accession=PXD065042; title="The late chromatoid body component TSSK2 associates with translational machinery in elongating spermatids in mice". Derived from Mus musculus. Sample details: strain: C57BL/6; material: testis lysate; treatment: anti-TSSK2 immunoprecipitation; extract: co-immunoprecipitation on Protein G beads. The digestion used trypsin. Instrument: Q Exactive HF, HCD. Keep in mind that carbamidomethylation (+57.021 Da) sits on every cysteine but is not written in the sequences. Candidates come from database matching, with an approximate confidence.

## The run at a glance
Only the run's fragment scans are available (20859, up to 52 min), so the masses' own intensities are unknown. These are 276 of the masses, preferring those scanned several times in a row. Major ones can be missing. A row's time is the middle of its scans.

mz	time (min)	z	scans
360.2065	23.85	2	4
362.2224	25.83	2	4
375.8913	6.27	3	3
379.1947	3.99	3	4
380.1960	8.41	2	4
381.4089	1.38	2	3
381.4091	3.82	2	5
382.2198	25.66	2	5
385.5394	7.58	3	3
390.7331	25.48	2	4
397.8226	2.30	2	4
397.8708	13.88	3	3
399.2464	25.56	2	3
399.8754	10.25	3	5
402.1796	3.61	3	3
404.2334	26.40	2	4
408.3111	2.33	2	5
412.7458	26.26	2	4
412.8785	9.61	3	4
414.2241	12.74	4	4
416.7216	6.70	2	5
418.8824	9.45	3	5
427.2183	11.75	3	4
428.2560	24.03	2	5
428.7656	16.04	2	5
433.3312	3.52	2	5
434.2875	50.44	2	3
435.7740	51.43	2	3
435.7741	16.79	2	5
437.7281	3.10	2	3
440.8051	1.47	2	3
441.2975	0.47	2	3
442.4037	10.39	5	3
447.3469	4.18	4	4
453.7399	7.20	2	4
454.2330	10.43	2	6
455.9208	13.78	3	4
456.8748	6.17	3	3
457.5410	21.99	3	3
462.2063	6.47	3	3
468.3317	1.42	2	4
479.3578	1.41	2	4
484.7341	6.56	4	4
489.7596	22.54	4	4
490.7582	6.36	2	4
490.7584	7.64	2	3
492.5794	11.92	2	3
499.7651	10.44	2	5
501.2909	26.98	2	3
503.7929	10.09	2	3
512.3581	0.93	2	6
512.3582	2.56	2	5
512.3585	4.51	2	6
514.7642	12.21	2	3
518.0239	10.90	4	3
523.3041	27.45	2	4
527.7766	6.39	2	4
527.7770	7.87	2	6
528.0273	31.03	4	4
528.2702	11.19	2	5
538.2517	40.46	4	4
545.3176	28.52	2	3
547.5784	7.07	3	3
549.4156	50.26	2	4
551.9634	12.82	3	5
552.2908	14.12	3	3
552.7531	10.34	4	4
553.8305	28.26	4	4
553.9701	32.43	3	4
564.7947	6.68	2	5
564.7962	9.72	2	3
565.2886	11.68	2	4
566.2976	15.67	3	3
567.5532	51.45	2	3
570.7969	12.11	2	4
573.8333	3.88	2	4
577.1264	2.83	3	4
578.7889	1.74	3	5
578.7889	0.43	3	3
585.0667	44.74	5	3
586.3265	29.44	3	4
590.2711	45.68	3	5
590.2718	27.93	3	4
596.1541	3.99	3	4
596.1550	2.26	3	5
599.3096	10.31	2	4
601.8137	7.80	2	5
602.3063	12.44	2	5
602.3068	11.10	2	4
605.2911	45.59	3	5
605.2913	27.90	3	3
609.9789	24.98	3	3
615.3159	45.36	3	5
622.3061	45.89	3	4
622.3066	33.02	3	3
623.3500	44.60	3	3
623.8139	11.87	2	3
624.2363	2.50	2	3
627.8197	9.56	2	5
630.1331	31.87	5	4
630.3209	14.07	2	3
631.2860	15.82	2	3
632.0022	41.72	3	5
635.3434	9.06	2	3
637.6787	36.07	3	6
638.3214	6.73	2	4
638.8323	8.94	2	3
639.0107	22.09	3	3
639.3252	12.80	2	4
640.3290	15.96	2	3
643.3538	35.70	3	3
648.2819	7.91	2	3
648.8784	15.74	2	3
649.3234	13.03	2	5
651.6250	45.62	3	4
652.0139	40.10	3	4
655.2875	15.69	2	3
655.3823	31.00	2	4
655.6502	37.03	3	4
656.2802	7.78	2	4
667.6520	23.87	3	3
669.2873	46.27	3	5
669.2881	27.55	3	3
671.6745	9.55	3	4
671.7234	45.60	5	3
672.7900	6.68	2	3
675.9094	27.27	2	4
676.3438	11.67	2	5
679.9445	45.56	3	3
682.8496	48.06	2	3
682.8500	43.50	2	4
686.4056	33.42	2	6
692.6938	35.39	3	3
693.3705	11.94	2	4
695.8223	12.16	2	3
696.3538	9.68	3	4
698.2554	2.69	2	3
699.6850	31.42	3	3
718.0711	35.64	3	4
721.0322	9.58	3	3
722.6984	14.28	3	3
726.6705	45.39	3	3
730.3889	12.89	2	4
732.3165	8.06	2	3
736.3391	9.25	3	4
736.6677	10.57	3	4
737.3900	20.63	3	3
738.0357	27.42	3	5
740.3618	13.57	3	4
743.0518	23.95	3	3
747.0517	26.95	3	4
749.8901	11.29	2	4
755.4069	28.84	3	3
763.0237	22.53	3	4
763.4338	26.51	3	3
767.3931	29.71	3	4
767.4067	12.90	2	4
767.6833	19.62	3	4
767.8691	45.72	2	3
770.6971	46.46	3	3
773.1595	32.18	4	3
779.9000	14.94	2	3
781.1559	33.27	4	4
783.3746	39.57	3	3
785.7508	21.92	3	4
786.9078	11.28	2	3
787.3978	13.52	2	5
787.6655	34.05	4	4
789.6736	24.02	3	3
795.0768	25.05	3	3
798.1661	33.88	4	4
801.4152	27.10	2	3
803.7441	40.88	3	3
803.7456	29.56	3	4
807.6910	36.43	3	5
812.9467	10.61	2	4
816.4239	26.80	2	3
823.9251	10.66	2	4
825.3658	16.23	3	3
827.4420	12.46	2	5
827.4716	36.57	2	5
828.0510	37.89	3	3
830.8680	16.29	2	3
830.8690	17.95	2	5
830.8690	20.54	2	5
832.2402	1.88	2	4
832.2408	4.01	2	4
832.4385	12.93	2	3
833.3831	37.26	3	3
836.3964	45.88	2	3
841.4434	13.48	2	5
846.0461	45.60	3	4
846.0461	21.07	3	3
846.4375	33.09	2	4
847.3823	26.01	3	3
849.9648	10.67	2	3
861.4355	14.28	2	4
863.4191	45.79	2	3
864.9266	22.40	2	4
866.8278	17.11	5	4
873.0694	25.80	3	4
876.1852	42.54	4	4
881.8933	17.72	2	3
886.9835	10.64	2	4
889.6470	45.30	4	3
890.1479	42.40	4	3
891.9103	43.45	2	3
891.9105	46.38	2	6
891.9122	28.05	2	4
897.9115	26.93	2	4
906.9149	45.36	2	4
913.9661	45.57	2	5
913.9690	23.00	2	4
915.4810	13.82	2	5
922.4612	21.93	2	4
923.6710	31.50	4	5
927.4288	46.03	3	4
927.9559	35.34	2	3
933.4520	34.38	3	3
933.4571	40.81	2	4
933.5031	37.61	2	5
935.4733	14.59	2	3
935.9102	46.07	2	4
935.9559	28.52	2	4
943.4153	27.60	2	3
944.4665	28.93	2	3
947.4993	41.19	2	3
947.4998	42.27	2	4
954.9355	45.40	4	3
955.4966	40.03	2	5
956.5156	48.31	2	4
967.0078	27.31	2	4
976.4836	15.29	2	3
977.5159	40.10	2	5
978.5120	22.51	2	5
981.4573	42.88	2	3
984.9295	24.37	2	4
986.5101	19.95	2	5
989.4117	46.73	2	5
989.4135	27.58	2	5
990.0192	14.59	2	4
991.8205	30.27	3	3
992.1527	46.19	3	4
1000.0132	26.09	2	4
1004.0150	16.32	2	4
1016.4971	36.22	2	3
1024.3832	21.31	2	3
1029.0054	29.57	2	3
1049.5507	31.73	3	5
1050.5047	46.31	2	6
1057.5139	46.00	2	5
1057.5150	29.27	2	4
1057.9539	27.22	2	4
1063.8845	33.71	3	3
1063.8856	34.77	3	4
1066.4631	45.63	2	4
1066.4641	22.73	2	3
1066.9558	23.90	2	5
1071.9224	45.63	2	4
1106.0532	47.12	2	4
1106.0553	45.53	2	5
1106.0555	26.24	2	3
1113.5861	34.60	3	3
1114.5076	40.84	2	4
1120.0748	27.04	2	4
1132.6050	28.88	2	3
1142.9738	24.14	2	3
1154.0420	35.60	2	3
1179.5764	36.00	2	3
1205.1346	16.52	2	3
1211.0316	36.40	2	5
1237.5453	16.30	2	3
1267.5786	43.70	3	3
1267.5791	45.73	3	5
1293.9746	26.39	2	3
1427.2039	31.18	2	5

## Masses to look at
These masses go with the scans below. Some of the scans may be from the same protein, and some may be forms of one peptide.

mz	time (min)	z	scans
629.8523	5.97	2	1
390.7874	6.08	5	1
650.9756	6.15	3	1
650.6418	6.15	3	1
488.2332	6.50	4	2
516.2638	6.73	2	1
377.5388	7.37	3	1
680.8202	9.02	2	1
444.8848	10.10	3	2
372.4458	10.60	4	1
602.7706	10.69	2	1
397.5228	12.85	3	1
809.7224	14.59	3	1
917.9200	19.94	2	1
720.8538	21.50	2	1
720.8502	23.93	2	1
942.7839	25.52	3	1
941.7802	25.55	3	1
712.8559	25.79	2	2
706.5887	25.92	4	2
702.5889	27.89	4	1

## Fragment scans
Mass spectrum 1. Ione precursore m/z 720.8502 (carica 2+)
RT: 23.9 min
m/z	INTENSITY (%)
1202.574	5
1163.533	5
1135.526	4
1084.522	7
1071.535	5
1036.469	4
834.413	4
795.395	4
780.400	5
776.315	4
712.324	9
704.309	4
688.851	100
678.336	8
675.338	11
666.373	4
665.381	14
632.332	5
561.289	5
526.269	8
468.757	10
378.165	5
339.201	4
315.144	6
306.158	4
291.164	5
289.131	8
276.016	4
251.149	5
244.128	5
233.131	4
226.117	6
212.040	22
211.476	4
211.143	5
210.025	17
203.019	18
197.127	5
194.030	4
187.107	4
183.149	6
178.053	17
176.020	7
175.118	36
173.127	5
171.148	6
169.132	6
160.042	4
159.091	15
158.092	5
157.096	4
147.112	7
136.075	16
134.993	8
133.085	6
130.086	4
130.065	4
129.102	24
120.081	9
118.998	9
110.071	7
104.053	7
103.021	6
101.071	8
Labelled peaks:
  688.851 precursor-CH4SO++
  175.118 y1
  665.381 y5
  468.757 y7++
  120.081 immonium F
  712.324 b6-CH4SO
  289.131 y2-NH3
  526.269 y8++
  104.053 immonium M
  1163.533 y9-NH3
  158.092 y1-NH3
  780.400 y6
  197.127 b2-CH4SO
  1036.469 b8
  776.315 b6
  306.158 y2
  233.131 a2
  1135.526 b9
Possible identities:
  M(+15.99)LEDRDLFVMR, 99%

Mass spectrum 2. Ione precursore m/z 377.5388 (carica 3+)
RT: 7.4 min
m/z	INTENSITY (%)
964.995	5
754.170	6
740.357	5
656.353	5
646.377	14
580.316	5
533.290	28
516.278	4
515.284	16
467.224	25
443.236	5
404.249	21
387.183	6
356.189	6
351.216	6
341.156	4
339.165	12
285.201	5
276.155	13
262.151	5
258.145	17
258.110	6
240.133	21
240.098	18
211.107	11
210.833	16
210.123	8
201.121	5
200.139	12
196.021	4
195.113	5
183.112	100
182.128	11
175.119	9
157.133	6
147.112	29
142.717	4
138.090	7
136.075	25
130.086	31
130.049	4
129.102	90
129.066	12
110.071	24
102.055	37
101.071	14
Labelled peaks:
  129.102 y1-H2O
  102.055 immonium E
  130.086 y1-NH3
  147.112 y1
  533.290 y4
  467.224 b4-H2O
  404.249 y3
  258.145 y2-H2O
  515.284 y4-H2O
  101.071 a1
  646.377 y5
  276.155 y2
  200.139 a2
  339.165 b3-H2O
  211.107 b2-NH3
  210.123 b2-H2O
  387.183 internal-EKE
  443.236 y7-H2O++
Possible identities:
  QVEQLEKEK, 99%

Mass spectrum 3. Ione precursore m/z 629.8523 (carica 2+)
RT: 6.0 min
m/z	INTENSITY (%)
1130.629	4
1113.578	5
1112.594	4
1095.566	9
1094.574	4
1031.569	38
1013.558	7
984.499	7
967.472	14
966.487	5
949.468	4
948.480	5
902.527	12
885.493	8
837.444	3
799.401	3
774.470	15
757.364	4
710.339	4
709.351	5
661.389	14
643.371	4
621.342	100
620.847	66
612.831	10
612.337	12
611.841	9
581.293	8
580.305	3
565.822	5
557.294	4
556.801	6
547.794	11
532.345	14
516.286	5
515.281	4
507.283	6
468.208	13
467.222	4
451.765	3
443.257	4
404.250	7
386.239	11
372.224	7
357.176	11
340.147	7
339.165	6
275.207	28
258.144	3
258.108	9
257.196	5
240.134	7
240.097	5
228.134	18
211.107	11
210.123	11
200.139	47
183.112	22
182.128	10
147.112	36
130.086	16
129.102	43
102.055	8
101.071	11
Relative to scan 2, the neutral mass is about 128.10 Da heavier. Shared peaks include scan 2's y1. Moved by the same mass: that scan's y2 to 404.250 (y3 here), y3 to 532.345 (y4 here), y4 to 661.389 (y5 here), y5 to 774.470 (y6 here).
Labelled peaks:
  621.342 precursor-NH3++
  620.847 precursor-H2O++
  200.139 a2
  129.102 y1-H2O
  1031.569 y8
  147.112 y1
  275.207 y2
  228.134 b2
  130.086 y1-NH3
  774.470 y6
  532.345 y4
  661.389 y5
  967.472 b8-NH3
  468.208 b4-NH3
  902.527 y7
  357.176 b3
  211.107 b2-NH3
  101.071 a1
  210.123 b2-H2O
  547.794 b9-H2O++
  386.239 y3-H2O
  258.108 internal-EQ
  1095.566 b9-NH3
  885.493 y7-NH3
  581.293 b5-NH3
  102.055 immonium E
  240.134 internal-EK-H2O
  404.250 y3
  340.147 b3-NH3
  984.499 b8
  1013.558 y8-H2O
  507.283 y8-H2O++
  339.165 b3-H2O
  556.801 b9++
  516.286 y8++
  240.097 internal-EQ-H2O
  257.196 y2-H2O
  709.351 b6-H2O
  966.487 b8-H2O
  565.822 y9++
  515.281 internal-EKEK
  710.339 b6-NH3
  1130.629 y9
  643.371 y5-H2O
  1112.594 b9
  467.222 b4-H2O
  1094.574 b9-H2O
  443.257 y7-NH3++
  837.444 b7-H2O
  451.765 y7++
  258.144 internal-EK
  580.305 b5-H2O
Possible identities:
  QVEQLEKEKK, 99%

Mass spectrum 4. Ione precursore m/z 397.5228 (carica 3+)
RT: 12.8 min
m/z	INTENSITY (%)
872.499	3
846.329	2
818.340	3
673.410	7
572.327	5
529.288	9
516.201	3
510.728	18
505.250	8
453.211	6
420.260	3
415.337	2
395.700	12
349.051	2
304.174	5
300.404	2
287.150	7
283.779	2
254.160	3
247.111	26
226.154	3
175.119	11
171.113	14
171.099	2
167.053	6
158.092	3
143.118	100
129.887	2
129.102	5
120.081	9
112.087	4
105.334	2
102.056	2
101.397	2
Labelled peaks:
  143.118 a2
  510.728 y8++
  171.113 b2
  395.700 y6++
  175.119 y1
  505.250 y4
  453.211 y7++
  112.087 immonium R-NH3
  158.092 y1-NH3
  516.201 internal-DDER
  102.056 immonium E
Possible identities:
  GLDDERGSWR, 99%

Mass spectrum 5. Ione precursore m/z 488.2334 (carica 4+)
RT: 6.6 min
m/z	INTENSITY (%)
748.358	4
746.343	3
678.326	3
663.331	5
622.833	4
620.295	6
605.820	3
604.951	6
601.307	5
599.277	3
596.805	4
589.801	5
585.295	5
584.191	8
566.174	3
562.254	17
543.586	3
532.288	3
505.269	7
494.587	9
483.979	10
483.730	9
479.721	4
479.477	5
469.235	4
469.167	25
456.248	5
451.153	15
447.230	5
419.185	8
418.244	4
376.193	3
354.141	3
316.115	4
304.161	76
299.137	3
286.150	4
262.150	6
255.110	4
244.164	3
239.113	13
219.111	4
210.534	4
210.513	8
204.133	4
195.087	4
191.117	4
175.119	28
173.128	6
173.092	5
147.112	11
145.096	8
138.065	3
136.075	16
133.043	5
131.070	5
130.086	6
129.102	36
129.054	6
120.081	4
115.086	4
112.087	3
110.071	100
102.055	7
Labelled peaks:
  110.071 immonium H
  304.161 y2
  175.119 y1
  469.167 b4
  451.153 b4-H2O
  239.113 b2
  483.979 precursor-NH3++++
  494.587 y12+++
  483.730 precursor-H2O++++
  419.185 y3
  584.191 b5
  102.055 immonium E
  604.951 y15+++
  456.248 y11+++
  286.150 y2-H2O
  596.805 y10-H2O++
  354.141 b3
  112.087 immonium R-NH3
  605.820 y10++
  566.174 b5-H2O
Possible identities:
  HTDDDRPPRRGLDDER, 99%

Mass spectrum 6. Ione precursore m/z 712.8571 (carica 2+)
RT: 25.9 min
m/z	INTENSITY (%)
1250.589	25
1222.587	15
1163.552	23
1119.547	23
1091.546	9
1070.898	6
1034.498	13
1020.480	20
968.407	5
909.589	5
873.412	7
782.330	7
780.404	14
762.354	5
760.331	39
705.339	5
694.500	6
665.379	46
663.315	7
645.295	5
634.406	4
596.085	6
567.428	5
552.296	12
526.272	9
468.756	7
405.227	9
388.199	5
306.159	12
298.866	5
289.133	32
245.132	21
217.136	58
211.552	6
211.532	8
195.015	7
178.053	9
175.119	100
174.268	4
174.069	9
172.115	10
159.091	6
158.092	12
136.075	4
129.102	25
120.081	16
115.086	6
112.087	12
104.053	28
Relative to scan 1, this peptide measures about 15.99 Da lighter. Recurring here: that scan's y1, y2, y5, y6, y7++ and y8++. Moved by the same mass: scan 1's b6 to 760.331, b8 to 1020.480, b9 to 1119.547.
Labelled peaks:
  175.119 y1
  217.136 a2
  665.379 y5
  760.331 b6
  289.133 y2-NH3
  104.053 immonium M
  1250.589 b10
  1163.552 y9-NH3
  1119.547 b9
  245.132 b2
  1020.480 b8
  120.081 immonium F
  1222.587 a10
  780.404 y6
  1034.498 y8-NH3
  158.092 y1-NH3
  112.087 immonium R-NH3
  552.296 y4
  306.159 y2
  526.272 y8++
  405.227 y3
  468.756 y7++
  873.412 b7
  645.295 b5
  388.199 y3-NH3
Possible identities:
  MLEDRDLFVMR, 99%

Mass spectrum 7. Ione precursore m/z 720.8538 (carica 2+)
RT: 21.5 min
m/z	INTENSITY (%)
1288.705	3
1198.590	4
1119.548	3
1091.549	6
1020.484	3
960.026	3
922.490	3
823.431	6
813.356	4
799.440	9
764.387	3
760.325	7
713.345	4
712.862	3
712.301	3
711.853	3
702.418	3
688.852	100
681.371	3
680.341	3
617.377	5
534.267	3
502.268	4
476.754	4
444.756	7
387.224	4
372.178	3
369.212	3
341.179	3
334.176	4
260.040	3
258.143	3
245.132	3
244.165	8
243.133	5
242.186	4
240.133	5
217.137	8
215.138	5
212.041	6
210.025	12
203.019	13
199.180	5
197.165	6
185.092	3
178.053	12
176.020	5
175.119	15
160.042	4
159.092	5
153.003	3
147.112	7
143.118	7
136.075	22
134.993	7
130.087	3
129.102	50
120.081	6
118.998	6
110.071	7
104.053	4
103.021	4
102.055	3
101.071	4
Against scan 6, the neutral mass is about 15.99 Da heavier. The peaks in common include scan 6's b2, b6, b8, b9 and y1. Shifted by that mass, divided by the ion's charge: scan 6's y5 to 681.371, y7++ to 476.754, y8++ to 534.267.
Labelled peaks:
  688.852 precursor-CH4SO++
  175.119 y1
  217.137 a2
  760.325 b6
  444.756 y7-CH4SO++
  120.081 immonium F
  1091.549 a9
  617.377 y5-CH4SO
  104.053 immonium M
  502.268 y8-CH4SO++
  476.754 y7++
  102.055 immonium E
  1119.548 b9
  681.371 y5
  245.132 b2
  711.853 precursor-H2O++
  534.267 y8++
  1020.484 b8
Possible identities:
  MLEDRDLFVM(+15.99)R, 90%

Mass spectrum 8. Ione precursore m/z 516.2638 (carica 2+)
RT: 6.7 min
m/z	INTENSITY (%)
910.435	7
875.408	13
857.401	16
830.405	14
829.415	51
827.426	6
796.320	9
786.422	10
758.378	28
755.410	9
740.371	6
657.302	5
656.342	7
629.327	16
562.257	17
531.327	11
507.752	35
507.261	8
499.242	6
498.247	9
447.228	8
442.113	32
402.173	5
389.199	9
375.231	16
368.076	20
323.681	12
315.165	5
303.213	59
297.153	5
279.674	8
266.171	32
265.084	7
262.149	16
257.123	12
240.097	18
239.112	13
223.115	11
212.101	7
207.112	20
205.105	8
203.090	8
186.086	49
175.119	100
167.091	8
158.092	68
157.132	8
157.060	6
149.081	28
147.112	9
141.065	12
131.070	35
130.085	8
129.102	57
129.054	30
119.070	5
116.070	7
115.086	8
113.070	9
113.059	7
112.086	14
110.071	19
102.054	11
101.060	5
Labelled peaks:
  175.119 y1
  158.092 a2
  829.415 y7-NH3
  186.086 b2
  507.752 precursor-NH3++
  266.171 y4++
  758.378 y6-NH3
  240.097 b3-NH3
  857.401 b8
  262.149 y2
  629.327 y5-NH3
  375.231 y3
  112.086 immonium R-NH3
  239.112 b3-H2O
  323.681 y5++
  257.123 b3
  531.327 y4
  102.054 immonium E
  507.261 precursor-H2O++
  315.165 y5-NH3++
  657.302 b6
Possible identities:
  NAAEDRISR, 99%

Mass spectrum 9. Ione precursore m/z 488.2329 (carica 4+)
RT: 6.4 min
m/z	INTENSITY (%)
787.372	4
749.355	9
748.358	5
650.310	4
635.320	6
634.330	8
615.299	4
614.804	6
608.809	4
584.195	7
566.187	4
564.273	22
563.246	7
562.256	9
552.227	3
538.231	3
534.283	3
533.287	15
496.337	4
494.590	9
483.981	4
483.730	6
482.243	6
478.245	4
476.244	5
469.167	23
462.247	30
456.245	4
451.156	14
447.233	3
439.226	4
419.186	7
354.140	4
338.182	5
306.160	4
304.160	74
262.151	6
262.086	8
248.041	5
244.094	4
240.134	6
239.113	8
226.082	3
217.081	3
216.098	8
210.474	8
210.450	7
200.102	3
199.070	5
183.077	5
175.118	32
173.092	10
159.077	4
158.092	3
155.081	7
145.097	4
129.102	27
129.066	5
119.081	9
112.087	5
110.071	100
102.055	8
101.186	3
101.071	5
The same precursor as scan 5 and at about the same time. The peaks in common include scan 5's b3, b4, b5, y1, y2, y3, y11+++ and y12+++.
Labelled peaks:
  110.071 immonium H
  304.160 y2
  175.118 y1
  469.167 b4
  451.156 b4-H2O
  494.590 y12+++
  239.113 b2
  102.055 immonium E
  584.195 b5
  419.186 y3
  614.804 b10-H2O++
  483.730 precursor-H2O++++
  112.087 immonium R-NH3
  199.070 internal-TD-H2O
  456.245 y11+++
  483.981 precursor-NH3++++
  566.187 b5-H2O
  354.140 b3
  158.092 y1-NH3
  217.081 internal-TD
  226.082 b4-H2O++
Possible identities:
  HTDDDRPPRRGLDDER, 90%

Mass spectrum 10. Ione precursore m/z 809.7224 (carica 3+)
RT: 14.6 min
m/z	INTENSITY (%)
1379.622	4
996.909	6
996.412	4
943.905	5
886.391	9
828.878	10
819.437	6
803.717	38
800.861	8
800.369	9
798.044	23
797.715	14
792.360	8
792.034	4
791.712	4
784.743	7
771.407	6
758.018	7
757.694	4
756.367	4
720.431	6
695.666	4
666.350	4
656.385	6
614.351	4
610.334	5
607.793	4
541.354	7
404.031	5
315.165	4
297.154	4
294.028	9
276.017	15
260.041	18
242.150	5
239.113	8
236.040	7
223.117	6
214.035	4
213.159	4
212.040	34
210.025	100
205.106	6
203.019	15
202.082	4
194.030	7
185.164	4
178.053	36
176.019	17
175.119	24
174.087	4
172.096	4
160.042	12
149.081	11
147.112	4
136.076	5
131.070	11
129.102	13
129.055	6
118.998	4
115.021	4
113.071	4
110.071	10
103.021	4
Labelled peaks:
  803.717 precursor-H2O+++
  175.119 y1
  828.878 b15++
  886.391 b16++
  541.354 y4
  771.407 y6
  656.385 y5
  943.905 b17++
Possible identities:
  LGGDDEERESSLRPDDDRIPR, 60%
  another sequence or form, 40%

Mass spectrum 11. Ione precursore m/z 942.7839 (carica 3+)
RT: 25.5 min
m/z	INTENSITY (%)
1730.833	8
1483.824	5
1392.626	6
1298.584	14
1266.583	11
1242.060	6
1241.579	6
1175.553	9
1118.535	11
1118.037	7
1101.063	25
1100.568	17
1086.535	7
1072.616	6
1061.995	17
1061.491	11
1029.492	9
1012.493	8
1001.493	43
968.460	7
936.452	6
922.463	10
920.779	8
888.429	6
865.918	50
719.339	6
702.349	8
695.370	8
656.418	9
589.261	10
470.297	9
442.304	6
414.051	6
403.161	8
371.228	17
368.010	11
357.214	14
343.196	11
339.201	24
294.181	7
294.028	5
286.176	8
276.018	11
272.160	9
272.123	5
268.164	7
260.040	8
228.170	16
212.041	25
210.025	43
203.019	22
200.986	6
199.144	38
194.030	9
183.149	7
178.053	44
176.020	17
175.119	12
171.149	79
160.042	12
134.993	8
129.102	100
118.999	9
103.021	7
Labelled peaks:
  1061.995 y16++ isotope
  228.170 b2
  1298.584 y20++
  175.119 y1
  343.196 b3
  1118.535 y17++ isotope
  1266.583 y20-CH4SO++
  1061.491 y16++
  589.261 b5
  1029.492 y16-CH4SO++
  1175.553 y18++
  702.349 b6
  1118.037 y17++
  968.460 y15++
  936.452 y15-CH4SO++
  888.429 b7
Possible identities:
  VKDMDLWEQQEEERITTM(+15.99)QLER at M+3, 90%

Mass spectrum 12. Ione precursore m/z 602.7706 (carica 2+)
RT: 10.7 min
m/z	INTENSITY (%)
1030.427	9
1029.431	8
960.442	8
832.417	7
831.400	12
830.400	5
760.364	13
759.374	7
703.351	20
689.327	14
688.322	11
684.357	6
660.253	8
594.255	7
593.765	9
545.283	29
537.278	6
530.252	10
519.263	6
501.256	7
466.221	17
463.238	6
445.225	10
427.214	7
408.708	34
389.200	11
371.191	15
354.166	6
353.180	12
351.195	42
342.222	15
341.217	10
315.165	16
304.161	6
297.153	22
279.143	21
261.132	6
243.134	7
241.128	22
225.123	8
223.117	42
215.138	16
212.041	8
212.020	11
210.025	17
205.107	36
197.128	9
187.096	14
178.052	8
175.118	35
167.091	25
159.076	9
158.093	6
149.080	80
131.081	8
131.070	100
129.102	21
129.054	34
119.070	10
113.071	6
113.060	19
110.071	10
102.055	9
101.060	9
Labelled peaks:
  351.195 y5++
  175.118 y1
  408.708 y6++
  545.283 y4
  466.221 y7++
  159.076 b2
  1030.427 b9
  593.765 precursor-H2O++
  1029.431 y8-NH3
  660.253 b6
  131.081 a2
  594.255 precursor-NH3++
  684.357 y5-NH3
  158.093 y1-NH3
Possible identities:
  GTDDDRPSWR, 99%

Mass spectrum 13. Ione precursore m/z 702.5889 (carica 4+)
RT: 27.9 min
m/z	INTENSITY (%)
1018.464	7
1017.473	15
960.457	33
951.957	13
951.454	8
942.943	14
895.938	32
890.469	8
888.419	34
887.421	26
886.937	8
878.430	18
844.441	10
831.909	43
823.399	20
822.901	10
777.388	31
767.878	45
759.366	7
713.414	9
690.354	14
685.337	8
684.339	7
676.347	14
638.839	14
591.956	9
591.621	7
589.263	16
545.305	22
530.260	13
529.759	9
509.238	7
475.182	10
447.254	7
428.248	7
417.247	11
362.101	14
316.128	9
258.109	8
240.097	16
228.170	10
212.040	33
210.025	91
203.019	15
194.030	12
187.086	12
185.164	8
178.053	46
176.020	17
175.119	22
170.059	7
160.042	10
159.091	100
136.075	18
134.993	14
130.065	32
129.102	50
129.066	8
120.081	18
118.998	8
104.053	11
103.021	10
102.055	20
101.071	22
Labelled peaks:
  159.091 immonium W
  767.878 y12++
  831.909 y13++
  888.419 b7
  960.457 y15++
  895.938 y14++
  777.388 y6
  887.421 y14-NH3++
  175.119 y1
  101.071 immonium Q
  545.305 y4
  823.399 y13-NH3++
  102.055 immonium E
  878.430 y7
  240.097 internal-EQ-H2O
  589.263 b5
  1017.473 b8
  362.101 internal-DMD
  676.347 y5
  638.839 y10++
  951.957 y15-NH3++
  417.247 y3
  104.053 immonium M
  228.170 b2
  475.182 internal-DMDL
  822.901 y13-H2O++
  316.128 internal-WE
  886.937 y14-H2O++
  258.109 internal-EQ
  951.454 y15-H2O++
  759.366 y12-NH3++
  509.238 b8++
  684.339 b6-H2O
Possible identities:
  VKDMDLWEQQEEERITTMQLER, 99%

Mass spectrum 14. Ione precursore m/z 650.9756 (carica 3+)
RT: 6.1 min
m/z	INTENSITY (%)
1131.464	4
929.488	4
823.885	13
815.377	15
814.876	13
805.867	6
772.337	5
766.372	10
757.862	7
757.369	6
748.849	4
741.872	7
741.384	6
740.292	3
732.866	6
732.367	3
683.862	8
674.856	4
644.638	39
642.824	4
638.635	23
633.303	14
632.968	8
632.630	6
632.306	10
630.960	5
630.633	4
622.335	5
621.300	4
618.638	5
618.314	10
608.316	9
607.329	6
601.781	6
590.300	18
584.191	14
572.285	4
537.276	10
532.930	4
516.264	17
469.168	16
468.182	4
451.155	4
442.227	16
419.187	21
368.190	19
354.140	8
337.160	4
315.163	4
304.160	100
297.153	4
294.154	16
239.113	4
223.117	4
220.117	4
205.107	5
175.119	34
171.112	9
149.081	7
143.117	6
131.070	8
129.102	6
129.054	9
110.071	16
Labelled peaks:
  304.160 y2
  644.638 precursor-H2O+++
  175.119 y1
  419.187 y3
  469.168 b4
  110.071 immonium H
  815.377 b14-NH3++
  584.191 b5
  823.885 b14++
  814.876 b14-H2O++
  766.372 b13++
  171.112 internal-GL
  683.862 y11++
  354.140 b3
  757.862 b13-NH3++
  143.117 internal-GL-CO
  757.369 b13-H2O++
  741.384 y12++
  732.866 y12-NH3++
  239.113 b2
  674.856 y11-H2O++
  532.930 y13+++
  451.155 b4-H2O
  740.292 b6
  732.367 y12-H2O++
Possible identities:
  HTDDDRPPRRGLDDER at M+1, 99%

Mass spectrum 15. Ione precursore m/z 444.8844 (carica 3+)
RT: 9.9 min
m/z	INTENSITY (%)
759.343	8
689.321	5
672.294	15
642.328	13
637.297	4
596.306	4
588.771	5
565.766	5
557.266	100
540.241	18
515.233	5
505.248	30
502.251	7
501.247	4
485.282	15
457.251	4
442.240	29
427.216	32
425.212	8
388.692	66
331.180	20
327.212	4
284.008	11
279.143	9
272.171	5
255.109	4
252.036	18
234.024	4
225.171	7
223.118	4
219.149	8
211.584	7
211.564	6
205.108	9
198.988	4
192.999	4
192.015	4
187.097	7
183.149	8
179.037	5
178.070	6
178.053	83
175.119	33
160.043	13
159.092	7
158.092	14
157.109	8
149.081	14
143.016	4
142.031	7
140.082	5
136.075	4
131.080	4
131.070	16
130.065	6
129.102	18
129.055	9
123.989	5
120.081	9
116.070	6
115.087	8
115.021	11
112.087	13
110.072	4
Labelled peaks:
  557.266 b5
  388.692 y6++
  175.119 y1
  505.248 y4
  442.240 b4
  331.180 y5++
  540.241 b5-NH3
  672.294 b6
  158.092 y1-NH3
  112.087 immonium R-NH3
  157.109 y1-H2O
  759.343 y6-NH3
  425.212 b4-NH3
  159.092 immonium W
  588.771 y10++
  327.212 b3
Possible identities:
  RIGDDDRGSWR, 99%

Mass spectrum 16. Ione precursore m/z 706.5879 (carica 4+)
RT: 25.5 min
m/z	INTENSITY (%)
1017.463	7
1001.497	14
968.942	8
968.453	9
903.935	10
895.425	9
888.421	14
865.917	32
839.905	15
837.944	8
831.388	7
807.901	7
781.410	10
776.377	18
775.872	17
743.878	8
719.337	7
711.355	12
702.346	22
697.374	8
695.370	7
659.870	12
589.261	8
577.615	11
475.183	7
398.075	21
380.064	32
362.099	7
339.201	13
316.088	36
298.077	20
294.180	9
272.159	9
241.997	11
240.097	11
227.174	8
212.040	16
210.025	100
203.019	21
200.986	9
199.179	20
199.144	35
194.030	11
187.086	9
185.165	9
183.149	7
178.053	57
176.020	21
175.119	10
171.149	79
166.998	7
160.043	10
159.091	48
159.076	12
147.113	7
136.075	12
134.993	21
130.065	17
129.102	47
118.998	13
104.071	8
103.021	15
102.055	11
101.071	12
Relative to scan 13, the neutral mass is about 16.00 Da heavier. Recurring here: that scan's b5, b7, b8 and y1. Shifted by that mass, divided by the ion's charge: that scan's y12++ to 775.872, y13++ to 839.905, y14++ to 903.935, y15++ to 968.453.
Labelled peaks:
  159.091 immonium W
  702.346 b6
  776.377 y12++ isotope
  775.872 y12++
  839.905 y13++
  888.421 b7
  711.355 y11++
  101.071 immonium Q
  102.055 immonium E
  175.119 y1
  903.935 y14++
  968.453 y15++
  895.425 y14-NH3++
  589.261 b5
  743.878 y12-CH4SO++
  831.388 y13-NH3++
  1017.463 b8
  807.901 y13-CH4SO++
Possible identities:
  VKDMDLWEQQEEERITTM(+15.99)QLER, 90%

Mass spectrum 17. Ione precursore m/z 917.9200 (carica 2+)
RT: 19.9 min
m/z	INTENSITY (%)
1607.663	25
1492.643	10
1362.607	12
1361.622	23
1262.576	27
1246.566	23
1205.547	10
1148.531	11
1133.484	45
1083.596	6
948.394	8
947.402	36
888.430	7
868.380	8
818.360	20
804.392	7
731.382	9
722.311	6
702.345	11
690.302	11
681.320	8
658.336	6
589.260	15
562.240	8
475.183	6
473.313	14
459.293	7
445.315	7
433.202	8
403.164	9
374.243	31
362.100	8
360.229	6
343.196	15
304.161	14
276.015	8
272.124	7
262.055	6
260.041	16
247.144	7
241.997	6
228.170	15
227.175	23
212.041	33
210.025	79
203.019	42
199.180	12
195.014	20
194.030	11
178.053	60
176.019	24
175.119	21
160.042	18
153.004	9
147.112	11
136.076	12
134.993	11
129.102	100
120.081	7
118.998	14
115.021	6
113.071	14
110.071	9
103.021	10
Against scan 13, the neutral mass is about 972.50 Da lighter. Recurring here: that scan's b2, b5, b7 and y1.
Labelled peaks:
  1133.484 y8
  947.402 y7
  1607.663 y12
  1246.566 y9
  175.119 y1
  818.360 y6
  589.260 b5
  343.196 b3
  228.170 b2
  304.161 y2
  690.302 y5
  702.345 b6
  1492.643 y11
  868.380 y13++
  362.100 internal-DMD
  433.202 y3
  562.240 y4
  888.430 b7
  475.183 internal-DMDL
Possible identities:
  VKDMDLWEQQEEER, 99%

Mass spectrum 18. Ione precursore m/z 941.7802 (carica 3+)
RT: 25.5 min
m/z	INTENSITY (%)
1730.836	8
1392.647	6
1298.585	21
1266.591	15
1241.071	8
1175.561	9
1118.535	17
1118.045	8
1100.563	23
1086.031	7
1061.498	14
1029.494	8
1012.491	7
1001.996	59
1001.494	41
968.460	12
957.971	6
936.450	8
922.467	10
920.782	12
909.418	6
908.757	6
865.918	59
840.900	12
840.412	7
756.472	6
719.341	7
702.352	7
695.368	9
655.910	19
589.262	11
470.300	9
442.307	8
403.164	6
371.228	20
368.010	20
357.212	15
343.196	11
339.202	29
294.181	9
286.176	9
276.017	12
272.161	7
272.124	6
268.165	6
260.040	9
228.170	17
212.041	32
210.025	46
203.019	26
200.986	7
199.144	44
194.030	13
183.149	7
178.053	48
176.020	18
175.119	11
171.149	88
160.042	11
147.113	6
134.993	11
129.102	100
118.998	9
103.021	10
Same neutral mass as scan 16, at another charge and at about the same time. Recurring here: scan 16's b5, b6, y1 and y15++.
Labelled peaks:
  1298.585 y20++
  228.170 b2
  1266.591 y20-CH4SO++
  1061.498 y16++
  968.460 y15++
  589.262 b5
  175.119 y1
  343.196 b3
  1175.561 y18++
  1029.494 y16-CH4SO++
  1241.071 y19++
  1118.045 y17++
  1086.031 y17-CH4SO++
  702.352 b6
  908.757 y21+++
Possible identities:
  VKDMDLWEQQEEERITTM(+15.99)QLER, 90%

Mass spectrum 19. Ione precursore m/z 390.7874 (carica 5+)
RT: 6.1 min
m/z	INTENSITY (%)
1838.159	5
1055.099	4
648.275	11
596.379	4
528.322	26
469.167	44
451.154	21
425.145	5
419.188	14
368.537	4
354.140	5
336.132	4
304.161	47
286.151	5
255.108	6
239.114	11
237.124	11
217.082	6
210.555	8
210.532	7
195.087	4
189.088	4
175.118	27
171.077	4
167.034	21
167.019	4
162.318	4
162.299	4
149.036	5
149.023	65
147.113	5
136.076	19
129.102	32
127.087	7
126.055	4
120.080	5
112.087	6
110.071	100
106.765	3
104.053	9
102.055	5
Same neutral mass as scan 9, at another charge and at about the same time. Recurring here: that scan's b2, b3, b4, y1, y2 and y3.
Labelled peaks:
  110.071 immonium H
  304.161 y2
  469.167 b4
  175.118 y1
  451.154 b4-H2O
  419.188 y3
  239.114 b2
  217.082 internal-TD
  112.087 immonium R-NH3
  354.140 b3
  286.151 y2-H2O
  102.055 immonium E
  336.132 b3-H2O
  189.088 internal-TD-CO
Possible identities:
  HTDDDRPPRRGLDDER, 90%

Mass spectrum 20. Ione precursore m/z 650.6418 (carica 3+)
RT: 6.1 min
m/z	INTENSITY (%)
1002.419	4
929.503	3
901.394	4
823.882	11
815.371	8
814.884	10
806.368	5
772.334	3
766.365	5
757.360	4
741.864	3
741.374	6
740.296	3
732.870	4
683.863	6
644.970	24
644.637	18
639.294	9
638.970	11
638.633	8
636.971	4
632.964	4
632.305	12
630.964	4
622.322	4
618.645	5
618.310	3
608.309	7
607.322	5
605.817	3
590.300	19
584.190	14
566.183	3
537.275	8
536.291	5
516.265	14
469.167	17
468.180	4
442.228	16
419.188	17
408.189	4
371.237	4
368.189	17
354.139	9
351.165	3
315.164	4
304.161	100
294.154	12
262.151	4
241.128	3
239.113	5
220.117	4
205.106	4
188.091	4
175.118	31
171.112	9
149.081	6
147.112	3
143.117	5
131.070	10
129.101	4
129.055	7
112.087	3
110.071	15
Same neutral mass as scan 5, at another charge and at about the same time. The peaks in common include scan 5's b2, b3, b4, b5, y1, y2, y3 and y10++.
Labelled peaks:
  304.161 y2
  175.118 y1
  644.970 precursor-NH3+++
  644.637 precursor-H2O+++
  419.188 y3
  469.167 b4
  110.071 immonium H
  584.190 b5
  823.882 b14++
  814.884 b14-H2O++
  354.139 b3
  171.112 internal-GL
  815.371 b14-NH3++
  683.863 y11++
  741.374 y12++
  766.365 b13++
  239.113 b2
  143.117 internal-GL-CO
  732.870 y12-NH3++
  757.360 b13-H2O++
  740.296 b6
  566.183 b5-H2O
  605.817 y10++
  112.087 immonium R-NH3
Possible identities:
  HTDDDRPPRRGLDDER, 99%

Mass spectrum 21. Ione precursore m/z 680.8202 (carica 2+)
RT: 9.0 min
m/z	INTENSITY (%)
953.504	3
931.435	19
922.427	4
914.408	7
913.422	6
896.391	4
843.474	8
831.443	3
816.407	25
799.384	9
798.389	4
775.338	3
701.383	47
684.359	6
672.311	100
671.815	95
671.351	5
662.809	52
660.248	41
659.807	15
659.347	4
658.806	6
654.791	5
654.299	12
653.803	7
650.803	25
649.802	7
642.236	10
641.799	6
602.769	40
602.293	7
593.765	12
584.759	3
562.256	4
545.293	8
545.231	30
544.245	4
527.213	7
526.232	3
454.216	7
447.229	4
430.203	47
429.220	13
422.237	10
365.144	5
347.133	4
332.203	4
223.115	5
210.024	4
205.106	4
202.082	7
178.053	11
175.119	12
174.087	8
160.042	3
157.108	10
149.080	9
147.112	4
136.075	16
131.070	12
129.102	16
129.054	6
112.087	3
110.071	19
Labelled peaks:
  672.311 precursor-NH3++
  671.815 precursor-H2O++
  701.383 y5
  430.203 b4
  602.769 y10++
  545.231 b5
  816.407 y6
  931.435 y7
  175.119 y1
  593.765 b10++
  157.108 y1-H2O
  799.384 y6-NH3
  914.408 y7-NH3
  684.359 y5-NH3
  896.391 b8-NH3
  584.759 b10-H2O++
  112.087 immonium R-NH3
Possible identities:
  RGTDDDRPSWR, 98%

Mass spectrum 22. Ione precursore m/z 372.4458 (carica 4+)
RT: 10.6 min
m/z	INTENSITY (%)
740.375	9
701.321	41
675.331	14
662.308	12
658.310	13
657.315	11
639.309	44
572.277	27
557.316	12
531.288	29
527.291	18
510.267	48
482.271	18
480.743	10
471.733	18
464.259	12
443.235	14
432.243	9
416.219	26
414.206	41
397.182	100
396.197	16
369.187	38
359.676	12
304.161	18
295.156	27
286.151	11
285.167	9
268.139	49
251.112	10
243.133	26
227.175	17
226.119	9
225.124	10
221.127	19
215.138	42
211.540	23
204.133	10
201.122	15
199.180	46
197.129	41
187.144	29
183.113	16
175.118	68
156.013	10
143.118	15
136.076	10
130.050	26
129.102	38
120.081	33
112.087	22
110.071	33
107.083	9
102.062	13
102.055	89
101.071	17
Labelled peaks:
  397.182 b3-NH3
  102.055 immonium E
  175.118 y1
  268.139 b2-NH3
  510.267 b4-NH3
  639.309 b5-NH3
  215.138 internal-EL-CO
  414.206 b3
  701.321 y5-NH3
  295.156 y4++
  572.277 y4-NH3
  243.133 internal-EL
  416.219 y6++
  112.087 immonium R-NH3
  304.161 y2
  471.733 y7-H2O++
  527.291 b4
  101.071 a1
  396.197 b3-H2O
  443.235 y3-NH3
  359.676 y5++
  286.151 y2-H2O
  225.124 internal-EL-H2O
  480.743 y7++
  285.167 b2
Possible identities:
  QRELEIEERER, 99%

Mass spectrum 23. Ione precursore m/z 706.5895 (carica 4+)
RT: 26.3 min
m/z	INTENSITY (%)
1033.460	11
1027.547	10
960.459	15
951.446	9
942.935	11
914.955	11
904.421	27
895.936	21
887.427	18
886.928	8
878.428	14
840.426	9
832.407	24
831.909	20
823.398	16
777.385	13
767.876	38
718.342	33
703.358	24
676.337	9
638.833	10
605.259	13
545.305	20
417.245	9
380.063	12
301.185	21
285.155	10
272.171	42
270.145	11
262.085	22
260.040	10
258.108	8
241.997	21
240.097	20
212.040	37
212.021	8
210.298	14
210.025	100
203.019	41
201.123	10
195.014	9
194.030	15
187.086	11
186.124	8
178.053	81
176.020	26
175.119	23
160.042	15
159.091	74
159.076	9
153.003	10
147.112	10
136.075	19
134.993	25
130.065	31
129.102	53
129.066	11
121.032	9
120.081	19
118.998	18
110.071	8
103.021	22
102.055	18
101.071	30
Relative to scan 13, this peptide measures about 16.00 Da heavier. Shared peaks include scan 13's y5, y6, y7, y10++, y12++, y13++, y14++ and y15++. Shifted by that mass: that scan's b5 to 605.259, b7 to 904.421, b8 to 1033.460.
Labelled peaks:
  159.091 immonium W
  767.876 y12++
  718.342 b6
  101.071 immonium Q
  904.421 b7
  703.358 y11++
  832.407 y13++ isotope
  175.119 y1
  895.936 y14++
  545.305 y4
  831.909 y13++
  102.055 immonium E
  887.427 y14-NH3++
  823.398 y13-NH3++
  960.459 y15++
  878.428 y7
  605.259 b5
  777.385 y6
  1033.460 b8
  638.833 y10++
  951.446 y15-H2O++
  676.337 y5
  840.426 b7-CH4SO
  417.245 y3
  886.928 y14-H2O++
Possible identities:
  VKDM(+15.99)DLWEQQEEERITTMQLER, 99%

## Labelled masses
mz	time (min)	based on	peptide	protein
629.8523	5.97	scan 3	QVEQLEKEKK	Eif3a
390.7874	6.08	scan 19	HTDDDRPPRRGLDDER	Eif3a
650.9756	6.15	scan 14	HTDDDRPPRRGLDDER at M+1	Eif3a
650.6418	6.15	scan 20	HTDDDRPPRRGLDDER	Eif3a
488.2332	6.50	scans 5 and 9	HTDDDRPPRRGLDDER	Eif3a
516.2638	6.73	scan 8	NAAEDRISR	Eif3a
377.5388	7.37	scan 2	QVEQLEKEK	Eif3a
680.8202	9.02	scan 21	RGTDDDRPSWR	Eif3a
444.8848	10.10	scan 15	RIGDDDRGSWR	Eif3a
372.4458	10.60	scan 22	QRELEIEERER	Eif3a
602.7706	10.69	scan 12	GTDDDRPSWR	Eif3a
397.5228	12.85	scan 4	GLDDERGSWR	Eif3a
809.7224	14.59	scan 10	LGGDDEERESSLRPDDDRIPR (uncertain)	Eif3a, if the peptide is right
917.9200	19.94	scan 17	VKDMDLWEQQEEER	Eif3a
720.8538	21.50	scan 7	MLEDRDLFVM(+15.99)R	Eif3a
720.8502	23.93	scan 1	M(+15.99)LEDRDLFVMR	Eif3a
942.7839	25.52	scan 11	VKDMDLWEQQEEERITTM(+15.99)QLER at M+3	Eif3a
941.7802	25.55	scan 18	VKDMDLWEQQEEERITTM(+15.99)QLER	Eif3a
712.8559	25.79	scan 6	MLEDRDLFVMR	Eif3a
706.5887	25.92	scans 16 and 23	VKDM(+15.99)DLWEQQEEERITTMQLER	Eif3a
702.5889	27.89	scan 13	VKDMDLWEQQEEERITTMQLER	Eif3a

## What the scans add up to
- Scans 1, 2, 3, 4, 5, 6, 7, 8, 9, 11, 12, 13, 14, 15, 16, 17, 18, 19, 20, 21, 22 and 23: 12 peptides of Eukaryotic translation initiation factor 3 subunit A (Eif3a, P23116). These scans cover residues 673-682, 719-740, 753-763, 860-870, 980-990, 1000-1030 and 1092-1100 of its 1344 residues. Scan 10 may belong here too.